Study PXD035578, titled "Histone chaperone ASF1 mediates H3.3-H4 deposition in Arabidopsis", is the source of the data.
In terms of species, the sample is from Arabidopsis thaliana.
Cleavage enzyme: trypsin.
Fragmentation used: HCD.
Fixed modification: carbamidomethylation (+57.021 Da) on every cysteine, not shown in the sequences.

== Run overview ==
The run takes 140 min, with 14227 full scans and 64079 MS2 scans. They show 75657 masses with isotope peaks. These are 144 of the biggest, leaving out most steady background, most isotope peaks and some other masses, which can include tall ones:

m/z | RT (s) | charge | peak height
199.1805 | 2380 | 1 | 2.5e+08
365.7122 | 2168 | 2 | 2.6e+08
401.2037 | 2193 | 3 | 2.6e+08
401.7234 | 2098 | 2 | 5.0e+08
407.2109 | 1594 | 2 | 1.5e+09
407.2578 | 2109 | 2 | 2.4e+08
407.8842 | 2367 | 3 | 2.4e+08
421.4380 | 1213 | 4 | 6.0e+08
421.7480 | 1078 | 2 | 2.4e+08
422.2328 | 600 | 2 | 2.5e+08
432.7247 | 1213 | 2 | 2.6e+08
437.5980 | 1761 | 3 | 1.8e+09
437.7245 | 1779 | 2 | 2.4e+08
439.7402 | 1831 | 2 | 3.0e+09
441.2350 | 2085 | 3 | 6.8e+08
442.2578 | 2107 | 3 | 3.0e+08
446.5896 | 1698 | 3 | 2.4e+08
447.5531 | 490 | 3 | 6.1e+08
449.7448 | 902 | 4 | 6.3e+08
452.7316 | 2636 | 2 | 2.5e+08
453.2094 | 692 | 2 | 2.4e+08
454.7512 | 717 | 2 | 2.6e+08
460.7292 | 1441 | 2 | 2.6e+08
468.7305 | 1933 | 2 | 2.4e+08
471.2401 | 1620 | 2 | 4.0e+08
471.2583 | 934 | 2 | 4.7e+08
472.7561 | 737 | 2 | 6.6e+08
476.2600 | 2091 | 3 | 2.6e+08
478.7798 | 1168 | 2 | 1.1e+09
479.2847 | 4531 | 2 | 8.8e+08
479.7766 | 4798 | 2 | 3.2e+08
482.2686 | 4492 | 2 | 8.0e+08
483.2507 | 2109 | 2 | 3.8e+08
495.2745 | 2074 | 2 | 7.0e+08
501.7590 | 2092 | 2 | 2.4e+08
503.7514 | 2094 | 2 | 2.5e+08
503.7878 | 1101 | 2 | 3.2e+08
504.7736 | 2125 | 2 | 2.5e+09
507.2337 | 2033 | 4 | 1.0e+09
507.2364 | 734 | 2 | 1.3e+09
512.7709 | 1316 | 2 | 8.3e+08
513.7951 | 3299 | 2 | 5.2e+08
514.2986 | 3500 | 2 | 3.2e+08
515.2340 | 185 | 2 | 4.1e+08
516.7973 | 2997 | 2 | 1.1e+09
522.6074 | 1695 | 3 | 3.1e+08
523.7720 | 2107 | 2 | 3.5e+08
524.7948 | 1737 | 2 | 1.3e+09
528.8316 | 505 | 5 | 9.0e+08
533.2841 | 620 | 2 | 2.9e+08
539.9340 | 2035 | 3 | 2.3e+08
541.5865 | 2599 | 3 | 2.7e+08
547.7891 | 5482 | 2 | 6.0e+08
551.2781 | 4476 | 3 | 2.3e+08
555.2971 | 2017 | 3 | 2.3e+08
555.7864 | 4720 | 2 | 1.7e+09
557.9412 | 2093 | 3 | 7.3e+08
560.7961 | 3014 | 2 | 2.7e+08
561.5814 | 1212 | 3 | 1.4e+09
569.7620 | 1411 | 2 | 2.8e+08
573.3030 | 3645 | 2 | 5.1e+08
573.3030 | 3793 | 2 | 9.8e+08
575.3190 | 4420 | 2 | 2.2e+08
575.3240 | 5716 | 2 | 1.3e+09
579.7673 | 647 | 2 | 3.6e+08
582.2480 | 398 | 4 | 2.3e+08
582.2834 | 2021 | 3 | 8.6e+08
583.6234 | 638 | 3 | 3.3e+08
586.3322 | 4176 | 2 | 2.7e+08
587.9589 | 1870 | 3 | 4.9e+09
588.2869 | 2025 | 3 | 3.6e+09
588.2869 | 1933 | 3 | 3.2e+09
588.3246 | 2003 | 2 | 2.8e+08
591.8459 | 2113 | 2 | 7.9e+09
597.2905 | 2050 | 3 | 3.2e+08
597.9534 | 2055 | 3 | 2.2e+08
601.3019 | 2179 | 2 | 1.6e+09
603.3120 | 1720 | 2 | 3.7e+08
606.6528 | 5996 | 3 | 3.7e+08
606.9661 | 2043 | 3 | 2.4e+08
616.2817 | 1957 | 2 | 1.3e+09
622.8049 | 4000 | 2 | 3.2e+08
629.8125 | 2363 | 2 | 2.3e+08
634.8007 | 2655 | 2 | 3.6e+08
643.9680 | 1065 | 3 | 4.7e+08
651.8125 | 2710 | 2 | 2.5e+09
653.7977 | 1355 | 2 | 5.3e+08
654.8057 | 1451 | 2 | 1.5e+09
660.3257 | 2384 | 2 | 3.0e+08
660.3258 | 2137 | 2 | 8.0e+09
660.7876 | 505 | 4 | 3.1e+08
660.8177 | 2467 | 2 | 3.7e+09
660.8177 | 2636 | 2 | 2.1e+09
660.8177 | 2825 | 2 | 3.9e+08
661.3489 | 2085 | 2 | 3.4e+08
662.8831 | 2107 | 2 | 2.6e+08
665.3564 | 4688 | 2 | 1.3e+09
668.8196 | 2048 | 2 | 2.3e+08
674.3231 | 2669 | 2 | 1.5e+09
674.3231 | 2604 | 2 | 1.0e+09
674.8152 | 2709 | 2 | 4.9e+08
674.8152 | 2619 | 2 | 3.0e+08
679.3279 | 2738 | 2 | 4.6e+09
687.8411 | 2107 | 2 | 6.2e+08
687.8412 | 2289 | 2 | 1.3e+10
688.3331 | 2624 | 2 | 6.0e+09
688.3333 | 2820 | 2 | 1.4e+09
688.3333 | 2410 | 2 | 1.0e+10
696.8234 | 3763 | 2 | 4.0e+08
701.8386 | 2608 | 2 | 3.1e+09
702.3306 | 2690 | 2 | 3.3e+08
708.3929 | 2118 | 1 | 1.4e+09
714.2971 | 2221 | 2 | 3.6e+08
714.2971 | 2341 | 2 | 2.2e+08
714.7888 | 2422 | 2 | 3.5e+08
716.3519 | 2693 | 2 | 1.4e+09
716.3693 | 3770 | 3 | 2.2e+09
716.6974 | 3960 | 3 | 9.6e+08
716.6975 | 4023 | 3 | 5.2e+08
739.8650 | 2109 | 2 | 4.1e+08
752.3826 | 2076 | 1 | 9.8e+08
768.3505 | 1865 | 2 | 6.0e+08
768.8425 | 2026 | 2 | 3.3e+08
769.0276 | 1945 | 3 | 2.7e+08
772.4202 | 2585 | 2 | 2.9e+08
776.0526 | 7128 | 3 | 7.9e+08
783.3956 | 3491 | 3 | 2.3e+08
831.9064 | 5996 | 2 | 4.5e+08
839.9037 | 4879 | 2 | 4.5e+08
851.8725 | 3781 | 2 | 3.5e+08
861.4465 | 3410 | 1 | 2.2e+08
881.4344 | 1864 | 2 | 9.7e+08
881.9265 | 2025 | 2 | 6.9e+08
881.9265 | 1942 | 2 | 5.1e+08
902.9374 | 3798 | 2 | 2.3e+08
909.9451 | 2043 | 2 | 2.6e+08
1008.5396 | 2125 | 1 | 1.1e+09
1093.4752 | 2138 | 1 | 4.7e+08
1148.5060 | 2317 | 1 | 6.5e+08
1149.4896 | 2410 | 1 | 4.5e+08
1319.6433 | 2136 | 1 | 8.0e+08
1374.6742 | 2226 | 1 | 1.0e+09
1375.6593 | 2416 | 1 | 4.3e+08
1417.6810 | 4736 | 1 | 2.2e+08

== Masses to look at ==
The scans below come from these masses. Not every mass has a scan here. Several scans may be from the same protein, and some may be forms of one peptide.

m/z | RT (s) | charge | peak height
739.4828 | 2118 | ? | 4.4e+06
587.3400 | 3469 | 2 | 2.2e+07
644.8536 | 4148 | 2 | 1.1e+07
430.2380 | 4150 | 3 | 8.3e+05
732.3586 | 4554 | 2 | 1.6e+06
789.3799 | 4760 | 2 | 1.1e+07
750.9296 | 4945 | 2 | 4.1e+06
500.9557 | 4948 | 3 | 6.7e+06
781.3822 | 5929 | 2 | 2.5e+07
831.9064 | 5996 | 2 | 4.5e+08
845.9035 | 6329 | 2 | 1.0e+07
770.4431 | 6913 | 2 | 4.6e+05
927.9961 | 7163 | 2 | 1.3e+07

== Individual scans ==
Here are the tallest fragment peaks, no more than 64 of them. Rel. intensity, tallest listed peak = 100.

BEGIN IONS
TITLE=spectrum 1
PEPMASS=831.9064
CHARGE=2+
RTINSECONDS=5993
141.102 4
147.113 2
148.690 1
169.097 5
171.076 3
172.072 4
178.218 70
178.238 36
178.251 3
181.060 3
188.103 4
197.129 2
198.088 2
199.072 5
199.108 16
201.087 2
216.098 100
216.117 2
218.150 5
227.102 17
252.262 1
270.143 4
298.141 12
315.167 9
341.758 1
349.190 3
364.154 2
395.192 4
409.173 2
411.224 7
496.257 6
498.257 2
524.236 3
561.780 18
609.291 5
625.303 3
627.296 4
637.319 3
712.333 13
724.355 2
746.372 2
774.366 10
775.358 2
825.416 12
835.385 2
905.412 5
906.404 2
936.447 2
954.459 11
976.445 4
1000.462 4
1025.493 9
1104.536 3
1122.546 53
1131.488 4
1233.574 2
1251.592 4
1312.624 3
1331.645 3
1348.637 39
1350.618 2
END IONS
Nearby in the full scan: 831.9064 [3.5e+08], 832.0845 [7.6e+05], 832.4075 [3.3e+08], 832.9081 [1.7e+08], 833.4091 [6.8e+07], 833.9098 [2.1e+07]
Peak labels: 141.10 -> internal PA-CO, 147.11 -> y1, 169.10 -> internal PA, 188.10 -> a2, 197.13 -> internal VP, 198.09 -> b2-H2O, 199.07 -> b2-NH3, 199.11 -> internal PE-CO, 201.09 -> internal AE, 216.10 -> b2, 218.15 -> y2, 227.10 -> internal PE, 298.14 -> b3-NH3, 315.17 -> b3, 349.19 -> y3, 395.19 -> b4-NH3, 411.22 -> internal PAEL, 496.26 -> y4, 498.26 -> internal PAELS, 524.24 -> b5-NH3, 561.78 -> y10^2, 625.30 -> y5, 627.30 -> internal PAELSE, 637.32 -> internal PEPAEL, 712.33 -> y6, 724.36 -> y13^2, 825.42 -> y7, 936.45 -> y8-H2O, 954.46 -> y8, 1025.49 -> y9, 1104.54 -> y10-H2O, 1122.55 -> y10, 1233.57 -> y11-H2O, 1251.59 -> y11, 1348.64 -> y12
Putative peptide: TNVPEPAELSEFMAK [0.99]

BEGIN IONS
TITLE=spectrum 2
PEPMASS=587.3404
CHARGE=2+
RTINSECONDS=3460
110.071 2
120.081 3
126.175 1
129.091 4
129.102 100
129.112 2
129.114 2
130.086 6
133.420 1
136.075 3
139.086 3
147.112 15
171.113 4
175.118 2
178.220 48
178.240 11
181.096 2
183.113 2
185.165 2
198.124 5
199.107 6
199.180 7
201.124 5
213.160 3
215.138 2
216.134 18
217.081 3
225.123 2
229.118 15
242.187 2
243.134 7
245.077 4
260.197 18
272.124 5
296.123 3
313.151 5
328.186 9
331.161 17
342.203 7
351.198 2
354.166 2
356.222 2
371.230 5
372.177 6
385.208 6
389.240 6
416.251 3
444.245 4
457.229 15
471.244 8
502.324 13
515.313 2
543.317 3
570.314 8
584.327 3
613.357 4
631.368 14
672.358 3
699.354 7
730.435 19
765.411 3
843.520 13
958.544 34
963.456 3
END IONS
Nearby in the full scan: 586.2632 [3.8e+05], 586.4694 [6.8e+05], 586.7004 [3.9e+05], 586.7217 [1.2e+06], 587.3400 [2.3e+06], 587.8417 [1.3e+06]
Peak labels: 129.10 -> y1-H2O, 130.09 -> y1-NH3, 147.11 -> y1, 198.12 -> b2-H2O, 199.11 -> b2-NH3, 216.13 -> b2, 242.19 -> y2-H2O, 260.20 -> y2, 313.15 -> b3-H2O, 328.19 -> internal DIV, 331.16 -> b3, 342.20 -> internal IVE, 354.17 -> internal ELE-H2O, 371.23 -> y3-H2O, 372.18 -> internal ELE, 389.24 -> y3, 416.25 -> a4, 444.25 -> b4, 457.23 -> internal DIVE, 471.24 -> internal VELE, 502.32 -> y4, 543.32 -> b5, 613.36 -> y5-H2O, 631.37 -> y5, 672.36 -> b6, 730.44 -> y6, 843.52 -> y7, 958.54 -> y8
Putative peptide: SKDIVELELK [0.99]

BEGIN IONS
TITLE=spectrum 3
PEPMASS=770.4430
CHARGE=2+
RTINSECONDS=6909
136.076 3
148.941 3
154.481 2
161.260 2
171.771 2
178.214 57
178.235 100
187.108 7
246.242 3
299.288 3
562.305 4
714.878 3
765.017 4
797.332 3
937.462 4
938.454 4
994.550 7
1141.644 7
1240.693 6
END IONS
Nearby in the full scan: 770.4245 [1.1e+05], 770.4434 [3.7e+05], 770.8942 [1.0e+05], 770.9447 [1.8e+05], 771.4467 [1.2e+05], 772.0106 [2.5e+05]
Peak labels: 187.11 -> y2, 562.31 -> b11-H2O^2, 994.55 -> b10, 1141.64 -> b11, 1240.69 -> b12
Putative peptide: GKPVSVDTPLFVIAP [0.90]

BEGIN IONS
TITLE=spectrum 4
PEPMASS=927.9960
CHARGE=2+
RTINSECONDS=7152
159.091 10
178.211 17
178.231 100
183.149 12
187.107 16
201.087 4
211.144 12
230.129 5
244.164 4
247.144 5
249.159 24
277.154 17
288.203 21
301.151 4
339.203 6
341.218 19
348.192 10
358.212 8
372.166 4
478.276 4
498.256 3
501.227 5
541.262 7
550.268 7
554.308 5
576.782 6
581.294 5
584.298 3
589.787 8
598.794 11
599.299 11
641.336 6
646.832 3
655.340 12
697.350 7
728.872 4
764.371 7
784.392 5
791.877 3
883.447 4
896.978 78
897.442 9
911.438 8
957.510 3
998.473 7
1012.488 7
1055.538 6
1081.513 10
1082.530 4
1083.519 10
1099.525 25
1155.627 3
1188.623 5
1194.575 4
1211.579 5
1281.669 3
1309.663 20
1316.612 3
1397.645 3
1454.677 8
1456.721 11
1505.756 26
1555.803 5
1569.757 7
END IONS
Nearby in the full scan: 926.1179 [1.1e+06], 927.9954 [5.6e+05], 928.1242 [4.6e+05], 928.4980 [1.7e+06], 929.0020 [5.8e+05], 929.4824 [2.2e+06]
Compared with scan 3, the neutral mass is about 315.11 Da heavier. The peaks in common include that scan's y2. Shifted by that mass: that scan's b10 to 1309.66 (b13 here), b11 to 1456.72 (b14 here), b12 to 1555.80 (b15 here).
Peak labels: 187.11 -> y2, 201.09 -> b2, 301.15 -> internal DGK, 358.21 -> internal PLF, 498.26 -> internal PVSVD, 501.23 -> b5, 541.26 -> b11-H2O^2, 550.27 -> b11^2, 589.79 -> b12-H2O^2, 598.79 -> b12^2, 599.30 -> internal PVSVDT, 646.83 -> b13-NH3^2, 655.34 -> b13^2, 697.35 -> b7, 728.87 -> b14^2, 784.39 -> b8, 883.45 -> b9, 998.47 -> b10, 1081.51 -> b11-H2O, 1099.53 -> b11, 1281.67 -> a13, 1309.66 -> b13, 1456.72 -> b14, 1555.80 -> b15
Putative peptide: AEDGKPVSVDTPLFVIAP [0.99]

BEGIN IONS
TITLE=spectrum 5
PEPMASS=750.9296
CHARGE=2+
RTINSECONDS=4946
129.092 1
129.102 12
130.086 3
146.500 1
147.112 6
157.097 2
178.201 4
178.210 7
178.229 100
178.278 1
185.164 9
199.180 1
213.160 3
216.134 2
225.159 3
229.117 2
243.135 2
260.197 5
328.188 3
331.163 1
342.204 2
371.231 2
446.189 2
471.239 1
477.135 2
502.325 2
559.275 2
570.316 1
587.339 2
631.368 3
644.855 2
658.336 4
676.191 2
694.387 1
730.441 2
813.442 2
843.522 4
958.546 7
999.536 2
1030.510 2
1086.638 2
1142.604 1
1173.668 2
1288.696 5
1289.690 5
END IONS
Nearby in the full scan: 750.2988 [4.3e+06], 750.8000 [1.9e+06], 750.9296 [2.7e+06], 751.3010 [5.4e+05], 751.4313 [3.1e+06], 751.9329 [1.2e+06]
Relative to scan 2, this peptide measures about 327.18 Da heavier. Recurring here: scan 2's y1, y2, y4, y5, y6, y7 and y8. Moved by the same mass: scan 2's b3 to 658.34 (b6 here), b6 to 999.54 (b9 here).
Peak labels: 129.10 -> y1-H2O, 130.09 -> y1-NH3, 147.11 -> y1, 185.16 -> a2, 213.16 -> b2, 260.20 -> y2, 328.19 -> b3, 331.16 -> internal DSK, 342.20 -> internal IVE, 371.23 -> y3-H2O, 446.19 -> internal DSKD, 502.33 -> y4, 587.34 -> y10^2, 631.37 -> y5, 644.86 -> y11^2, 658.34 -> b6, 694.39 -> y12^2, 730.44 -> y6, 843.52 -> y7, 958.55 -> y8, 999.54 -> b9, 1086.64 -> y9, 1173.67 -> y10, 1288.70 -> y11, 1289.69 -> y11 isotope
Putative peptide: LVDSKDIVELELK [0.99]

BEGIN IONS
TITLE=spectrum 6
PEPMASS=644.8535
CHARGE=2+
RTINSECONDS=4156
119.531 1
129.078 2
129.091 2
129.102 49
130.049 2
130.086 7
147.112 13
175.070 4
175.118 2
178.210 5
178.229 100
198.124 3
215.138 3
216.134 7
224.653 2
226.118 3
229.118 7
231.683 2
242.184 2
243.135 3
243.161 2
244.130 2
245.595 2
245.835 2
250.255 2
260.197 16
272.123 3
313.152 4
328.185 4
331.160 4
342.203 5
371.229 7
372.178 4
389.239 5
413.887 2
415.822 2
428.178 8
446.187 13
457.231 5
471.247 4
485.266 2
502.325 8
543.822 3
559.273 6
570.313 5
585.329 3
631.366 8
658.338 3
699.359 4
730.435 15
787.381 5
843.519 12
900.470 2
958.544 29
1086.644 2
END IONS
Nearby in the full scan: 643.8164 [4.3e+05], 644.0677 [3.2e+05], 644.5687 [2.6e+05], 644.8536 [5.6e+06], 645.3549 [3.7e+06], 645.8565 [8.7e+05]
Relative to scan 2, this peptide measures about 115.03 Da heavier. Recurring here: scan 2's y1, y2, y3, y4, y5, y6, y7 and y8. Shifted by that mass: that scan's b2 to 331.16 (b3 here), b3 to 446.19 (b4 here), b4 to 559.27 (b5 here), b5 to 658.34 (b6 here), b6 to 787.38 (b7 here).
Peak labels: 129.10 -> y1-H2O, 130.09 -> y1-NH3, 147.11 -> y1, 175.07 -> a2, 198.12 -> internal SK-H2O, 215.14 -> internal EL-CO, 216.13 -> internal SK, 229.12 -> internal DI, 242.18 -> y2-H2O, 243.14 -> internal EL, 244.13 -> internal KD, 260.20 -> y2, 313.15 -> b3-H2O, 328.19 -> internal DIV, 331.16 -> b3, 342.20 -> internal IVE, 371.23 -> y3-H2O, 372.18 -> internal ELE, 389.24 -> y3, 428.18 -> b4-H2O, 446.19 -> b4, 457.23 -> internal DIVE, 471.25 -> internal VELE, 502.33 -> y4, 543.82 -> y9^2, 559.27 -> b5, 631.37 -> y5, 658.34 -> b6, 730.44 -> y6, 787.38 -> b7, 843.52 -> y7, 900.47 -> b8, 958.54 -> y8, 1086.64 -> y9
Putative peptide: DSKDIVELELK [0.99]

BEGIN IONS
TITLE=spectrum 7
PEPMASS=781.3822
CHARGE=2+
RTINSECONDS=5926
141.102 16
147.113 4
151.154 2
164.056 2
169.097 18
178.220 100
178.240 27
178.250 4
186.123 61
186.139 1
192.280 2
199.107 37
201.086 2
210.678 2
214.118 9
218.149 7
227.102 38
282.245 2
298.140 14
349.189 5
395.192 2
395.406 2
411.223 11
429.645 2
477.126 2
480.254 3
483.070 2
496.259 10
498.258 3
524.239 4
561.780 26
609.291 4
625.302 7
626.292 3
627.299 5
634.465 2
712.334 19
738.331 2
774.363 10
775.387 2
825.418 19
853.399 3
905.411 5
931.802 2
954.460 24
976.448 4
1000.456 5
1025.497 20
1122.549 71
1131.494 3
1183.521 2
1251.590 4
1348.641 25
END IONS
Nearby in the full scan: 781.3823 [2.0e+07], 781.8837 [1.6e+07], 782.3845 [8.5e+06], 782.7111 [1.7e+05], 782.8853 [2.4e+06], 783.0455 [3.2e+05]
Compared with scan 1, the neutral mass is about 101.05 Da lighter. The peaks in common include that scan's y6, y7, y8, y9, y10, y10^2, y11 and y12. Moved by the same mass: scan 1's b3 to 214.12 (b2 here).
Peak labels: 141.10 -> internal PA-CO, 147.11 -> y1, 169.10 -> internal PA, 186.12 -> a2, 199.11 -> internal PE-CO, 201.09 -> internal AE, 214.12 -> b2, 218.15 -> y2, 227.10 -> internal PE, 298.14 -> internal EPA, 349.19 -> y3, 395.19 -> internal PEPA, 411.22 -> internal PAEL, 496.26 -> y4, 498.26 -> internal PAELS, 561.78 -> y10^2, 625.30 -> y5, 626.29 -> y11^2, 627.30 -> internal PAELSE, 712.33 -> y6, 825.42 -> y7, 954.46 -> y8, 1025.50 -> y9, 1122.55 -> y10, 1251.59 -> y11, 1348.64 -> y12
Putative peptide: NVPEPAELSEFMAK [0.99]

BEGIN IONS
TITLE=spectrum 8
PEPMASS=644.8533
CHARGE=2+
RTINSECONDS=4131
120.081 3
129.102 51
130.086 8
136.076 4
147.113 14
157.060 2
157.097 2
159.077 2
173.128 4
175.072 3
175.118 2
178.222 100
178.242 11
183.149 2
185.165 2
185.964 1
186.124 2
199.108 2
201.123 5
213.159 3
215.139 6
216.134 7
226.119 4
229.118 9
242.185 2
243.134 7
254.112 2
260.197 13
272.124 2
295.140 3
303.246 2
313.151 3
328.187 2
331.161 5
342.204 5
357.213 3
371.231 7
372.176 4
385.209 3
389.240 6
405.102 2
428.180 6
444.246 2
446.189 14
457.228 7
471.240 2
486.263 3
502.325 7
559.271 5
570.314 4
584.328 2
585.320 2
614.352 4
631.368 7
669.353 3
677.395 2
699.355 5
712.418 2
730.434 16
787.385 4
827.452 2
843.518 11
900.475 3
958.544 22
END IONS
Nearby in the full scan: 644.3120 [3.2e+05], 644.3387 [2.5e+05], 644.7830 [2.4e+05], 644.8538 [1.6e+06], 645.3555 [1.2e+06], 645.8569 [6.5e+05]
Same precursor as scan 6 and at about the same time. Recurring here: scan 6's y1, y2, y3, y4, y5, y6, y7 and y8.
Peak labels: 129.10 -> y1-H2O, 130.09 -> y1-NH3, 147.11 -> y1, 175.07 -> a2, 242.19 -> y2-H2O, 260.20 -> y2, 313.15 -> b3-H2O, 328.19 -> internal DIV, 331.16 -> b3, 342.20 -> internal IVE, 357.21 -> internal KDI, 371.23 -> y3-H2O, 372.18 -> internal ELE, 389.24 -> y3, 428.18 -> b4-H2O, 444.25 -> internal SKDI, 446.19 -> b4, 457.23 -> internal DIVE, 502.33 -> y4, 559.27 -> b5, 631.37 -> y5, 712.42 -> y6-H2O, 730.43 -> y6, 787.39 -> b7, 843.52 -> y7, 900.48 -> b8, 958.54 -> y8
Putative peptide: DSKDIVELELK [0.99]

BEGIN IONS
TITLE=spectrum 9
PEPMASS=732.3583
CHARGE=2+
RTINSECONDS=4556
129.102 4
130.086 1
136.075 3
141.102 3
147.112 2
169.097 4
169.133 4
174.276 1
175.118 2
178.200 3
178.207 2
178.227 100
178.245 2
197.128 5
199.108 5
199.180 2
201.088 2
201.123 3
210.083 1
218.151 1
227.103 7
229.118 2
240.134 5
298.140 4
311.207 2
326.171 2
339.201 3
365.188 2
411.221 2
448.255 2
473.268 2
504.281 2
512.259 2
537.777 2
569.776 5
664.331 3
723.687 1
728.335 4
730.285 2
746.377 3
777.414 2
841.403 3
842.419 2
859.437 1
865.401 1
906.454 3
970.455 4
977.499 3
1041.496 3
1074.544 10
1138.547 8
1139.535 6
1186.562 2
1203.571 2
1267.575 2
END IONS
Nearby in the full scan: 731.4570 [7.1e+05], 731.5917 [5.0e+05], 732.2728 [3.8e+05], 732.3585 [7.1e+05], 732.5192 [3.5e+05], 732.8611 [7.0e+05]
Peak labels: 129.10 -> y1-H2O, 130.09 -> y1-NH3, 147.11 -> y1, 169.13 -> a2, 197.13 -> b2, 201.12 -> y2-NH3, 218.15 -> y2, 326.17 -> b3, 365.19 -> y3, 448.26 -> y4-CH4SO, 512.26 -> y4, 537.78 -> y10-CH4SO^2, 569.78 -> y10^2, 664.33 -> y6-CH4SO, 728.34 -> y6, 777.41 -> y7-CH4SO, 841.40 -> y7, 906.45 -> y8-CH4SO, 970.46 -> y8, 977.50 -> y9-CH4SO, 1041.50 -> y9, 1074.54 -> y10-CH4SO, 1138.55 -> y10, 1267.58 -> y11
Putative peptide: VPEPAELSEFM(+15.99)AK [0.99]

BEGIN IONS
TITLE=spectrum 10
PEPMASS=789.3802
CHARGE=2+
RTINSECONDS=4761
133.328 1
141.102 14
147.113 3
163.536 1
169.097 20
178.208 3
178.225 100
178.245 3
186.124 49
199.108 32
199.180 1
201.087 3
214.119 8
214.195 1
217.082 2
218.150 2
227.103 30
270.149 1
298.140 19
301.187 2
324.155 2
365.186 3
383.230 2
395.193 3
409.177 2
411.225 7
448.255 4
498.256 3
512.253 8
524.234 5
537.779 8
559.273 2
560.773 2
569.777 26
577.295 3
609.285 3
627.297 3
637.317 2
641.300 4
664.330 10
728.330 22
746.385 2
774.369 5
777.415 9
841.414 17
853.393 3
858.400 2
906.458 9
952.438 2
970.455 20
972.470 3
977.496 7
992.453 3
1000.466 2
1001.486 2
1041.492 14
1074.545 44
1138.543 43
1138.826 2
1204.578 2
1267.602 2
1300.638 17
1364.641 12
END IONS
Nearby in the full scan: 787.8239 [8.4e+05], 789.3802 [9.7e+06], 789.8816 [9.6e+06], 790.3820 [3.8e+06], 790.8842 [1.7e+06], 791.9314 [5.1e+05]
Compared with scan 7, this peptide measures about 16.00 Da heavier. The peaks in common include scan 7's b2, y1 and y2. Shifted by that mass: that scan's y3 to 365.19, y4 to 512.25, y5 to 641.30, y6 to 728.33, y7 to 841.41.
Peak labels: 147.11 -> y1, 186.12 -> a2, 214.12 -> b2, 218.15 -> y2, 298.14 -> internal EPA, 301.19 -> y3-CH4SO, 324.16 -> internal PEP, 365.19 -> y3, 395.19 -> internal PEPA, 411.23 -> internal PAEL, 448.26 -> y4-CH4SO, 498.26 -> internal PAELS, 512.25 -> y4, 524.23 -> internal PEPAE, 537.78 -> y10-CH4SO^2, 560.77 -> y10-H2O^2, 569.78 -> y10^2, 577.30 -> y5-CH4SO, 627.30 -> internal PAELSE, 637.32 -> internal PEPAEL, 641.30 -> y5, 664.33 -> y6-CH4SO, 728.33 -> y6, 777.42 -> y7-CH4SO, 841.41 -> y7, 906.46 -> y8-CH4SO, 952.44 -> y8-H2O, 970.46 -> y8, 977.50 -> y9-CH4SO, 1041.49 -> y9, 1074.55 -> y10-CH4SO, 1138.54 -> y10, 1300.64 -> y12-CH4SO, 1364.64 -> y12
Putative peptide: NVPEPAELSEFM(+15.99)AK [0.99]

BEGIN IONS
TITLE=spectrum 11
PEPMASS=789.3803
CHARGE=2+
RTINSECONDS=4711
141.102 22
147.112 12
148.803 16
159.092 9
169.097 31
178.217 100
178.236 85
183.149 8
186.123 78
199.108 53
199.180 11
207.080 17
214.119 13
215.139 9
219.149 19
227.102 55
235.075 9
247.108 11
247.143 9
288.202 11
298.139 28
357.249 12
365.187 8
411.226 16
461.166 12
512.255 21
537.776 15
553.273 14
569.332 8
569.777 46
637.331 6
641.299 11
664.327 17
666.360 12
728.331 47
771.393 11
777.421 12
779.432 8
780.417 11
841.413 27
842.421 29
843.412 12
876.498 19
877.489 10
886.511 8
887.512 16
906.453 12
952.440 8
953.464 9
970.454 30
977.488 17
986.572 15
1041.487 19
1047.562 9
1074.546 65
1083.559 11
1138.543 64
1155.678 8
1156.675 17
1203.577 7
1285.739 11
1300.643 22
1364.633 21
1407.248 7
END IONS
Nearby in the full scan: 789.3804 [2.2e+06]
Same precursor as scan 10. Recurring here: that scan's y5, y6, y7, y8, y9, y10, y10^2 and y12.
Peak labels: 147.11 -> y1, 186.12 -> a2, 214.12 -> b2, 298.14 -> internal EPA, 365.19 -> y3, 411.23 -> internal PAEL, 512.26 -> y4, 537.78 -> y10-CH4SO^2, 569.78 -> y10^2, 641.30 -> y5, 664.33 -> y6-CH4SO, 728.33 -> y6, 841.41 -> y7, 906.45 -> y8-CH4SO, 952.44 -> y8-H2O, 970.45 -> y8, 1041.49 -> y9, 1074.55 -> y10-CH4SO, 1138.54 -> y10, 1300.64 -> y12-CH4SO, 1364.63 -> y12
Putative peptide: NVPEPAELSEFM(+15.99)AK [0.99]

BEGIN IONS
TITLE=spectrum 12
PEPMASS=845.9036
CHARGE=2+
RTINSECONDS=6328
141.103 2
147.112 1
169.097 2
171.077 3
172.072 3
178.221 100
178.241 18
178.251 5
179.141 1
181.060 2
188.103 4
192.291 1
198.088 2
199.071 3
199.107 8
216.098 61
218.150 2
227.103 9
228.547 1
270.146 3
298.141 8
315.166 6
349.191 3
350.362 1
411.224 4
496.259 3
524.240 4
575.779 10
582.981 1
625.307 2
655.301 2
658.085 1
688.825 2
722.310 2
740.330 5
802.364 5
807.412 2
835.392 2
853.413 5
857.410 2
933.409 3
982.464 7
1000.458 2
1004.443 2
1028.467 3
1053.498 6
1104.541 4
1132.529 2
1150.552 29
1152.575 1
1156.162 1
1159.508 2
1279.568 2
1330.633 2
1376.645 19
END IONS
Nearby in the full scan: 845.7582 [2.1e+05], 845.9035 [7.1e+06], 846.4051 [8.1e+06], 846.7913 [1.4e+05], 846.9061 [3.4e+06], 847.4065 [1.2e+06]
Against scan 1, the neutral mass is about 27.99 Da heavier. Shared peaks include scan 1's b2, b3, y1, y2, y3, y4 and y5. Moved by the same mass: that scan's y6 to 740.33, y7 to 853.41, y8 to 982.46, y9 to 1053.50, y10 to 1150.55.
Peak labels: 141.10 -> internal PA-CO, 147.11 -> y1, 169.10 -> internal PA, 188.10 -> a2, 198.09 -> b2-H2O, 199.07 -> b2-NH3, 199.11 -> internal PE-CO, 216.10 -> b2, 218.15 -> y2, 227.10 -> internal PE, 298.14 -> b3-NH3, 315.17 -> b3, 349.19 -> y3, 411.22 -> internal PAEL, 496.26 -> y4, 524.24 -> b5-NH3, 575.78 -> y10^2, 625.31 -> y5, 688.83 -> y12^2, 722.31 -> y6-H2O, 740.33 -> y6, 835.39 -> y7-H2O, 853.41 -> y7, 982.46 -> y8, 1053.50 -> y9, 1132.53 -> y10-H2O, 1150.55 -> y10, 1376.65 -> y12
Putative peptide: TNVPEPAELS(+27.99)EFMAK [0.90]

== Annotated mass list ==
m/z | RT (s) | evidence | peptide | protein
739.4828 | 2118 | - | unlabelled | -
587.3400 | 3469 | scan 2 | SKDIVELELK | BCCP2
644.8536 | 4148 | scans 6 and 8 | DSKDIVELELK | BCCP2
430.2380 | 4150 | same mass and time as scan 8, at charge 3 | DSKDIVELELK | BCCP2
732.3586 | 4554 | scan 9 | VPEPAELSEFM(+15.99)AK | BCCP2
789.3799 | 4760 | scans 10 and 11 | NVPEPAELSEFM(+15.99)AK | BCCP2
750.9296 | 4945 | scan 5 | LVDSKDIVELELK | BCCP2
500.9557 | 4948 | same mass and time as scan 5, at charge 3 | LVDSKDIVELELK | BCCP2
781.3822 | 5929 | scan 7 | NVPEPAELSEFMAK | BCCP2
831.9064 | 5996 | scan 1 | TNVPEPAELSEFMAK | BCCP2
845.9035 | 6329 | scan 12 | TNVPEPAELS(+27.99)EFMAK | BCCP2
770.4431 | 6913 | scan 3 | GKPVSVDTPLFVIAP | BCCP2
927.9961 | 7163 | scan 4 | AEDGKPVSVDTPLFVIAP | BCCP2

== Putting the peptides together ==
- Scans 1, 2, 3, 4, 5, 6, 7, 8, 9, 10, 11 and 12: 8 peptides of Biotin carboxyl carrier protein of acetyl-CoA carboxylase 2, chloroplastic (BCCP2, Q9LLC1). These scans cover residues 78-92, 99-111 and 238-255 of its 255 residues.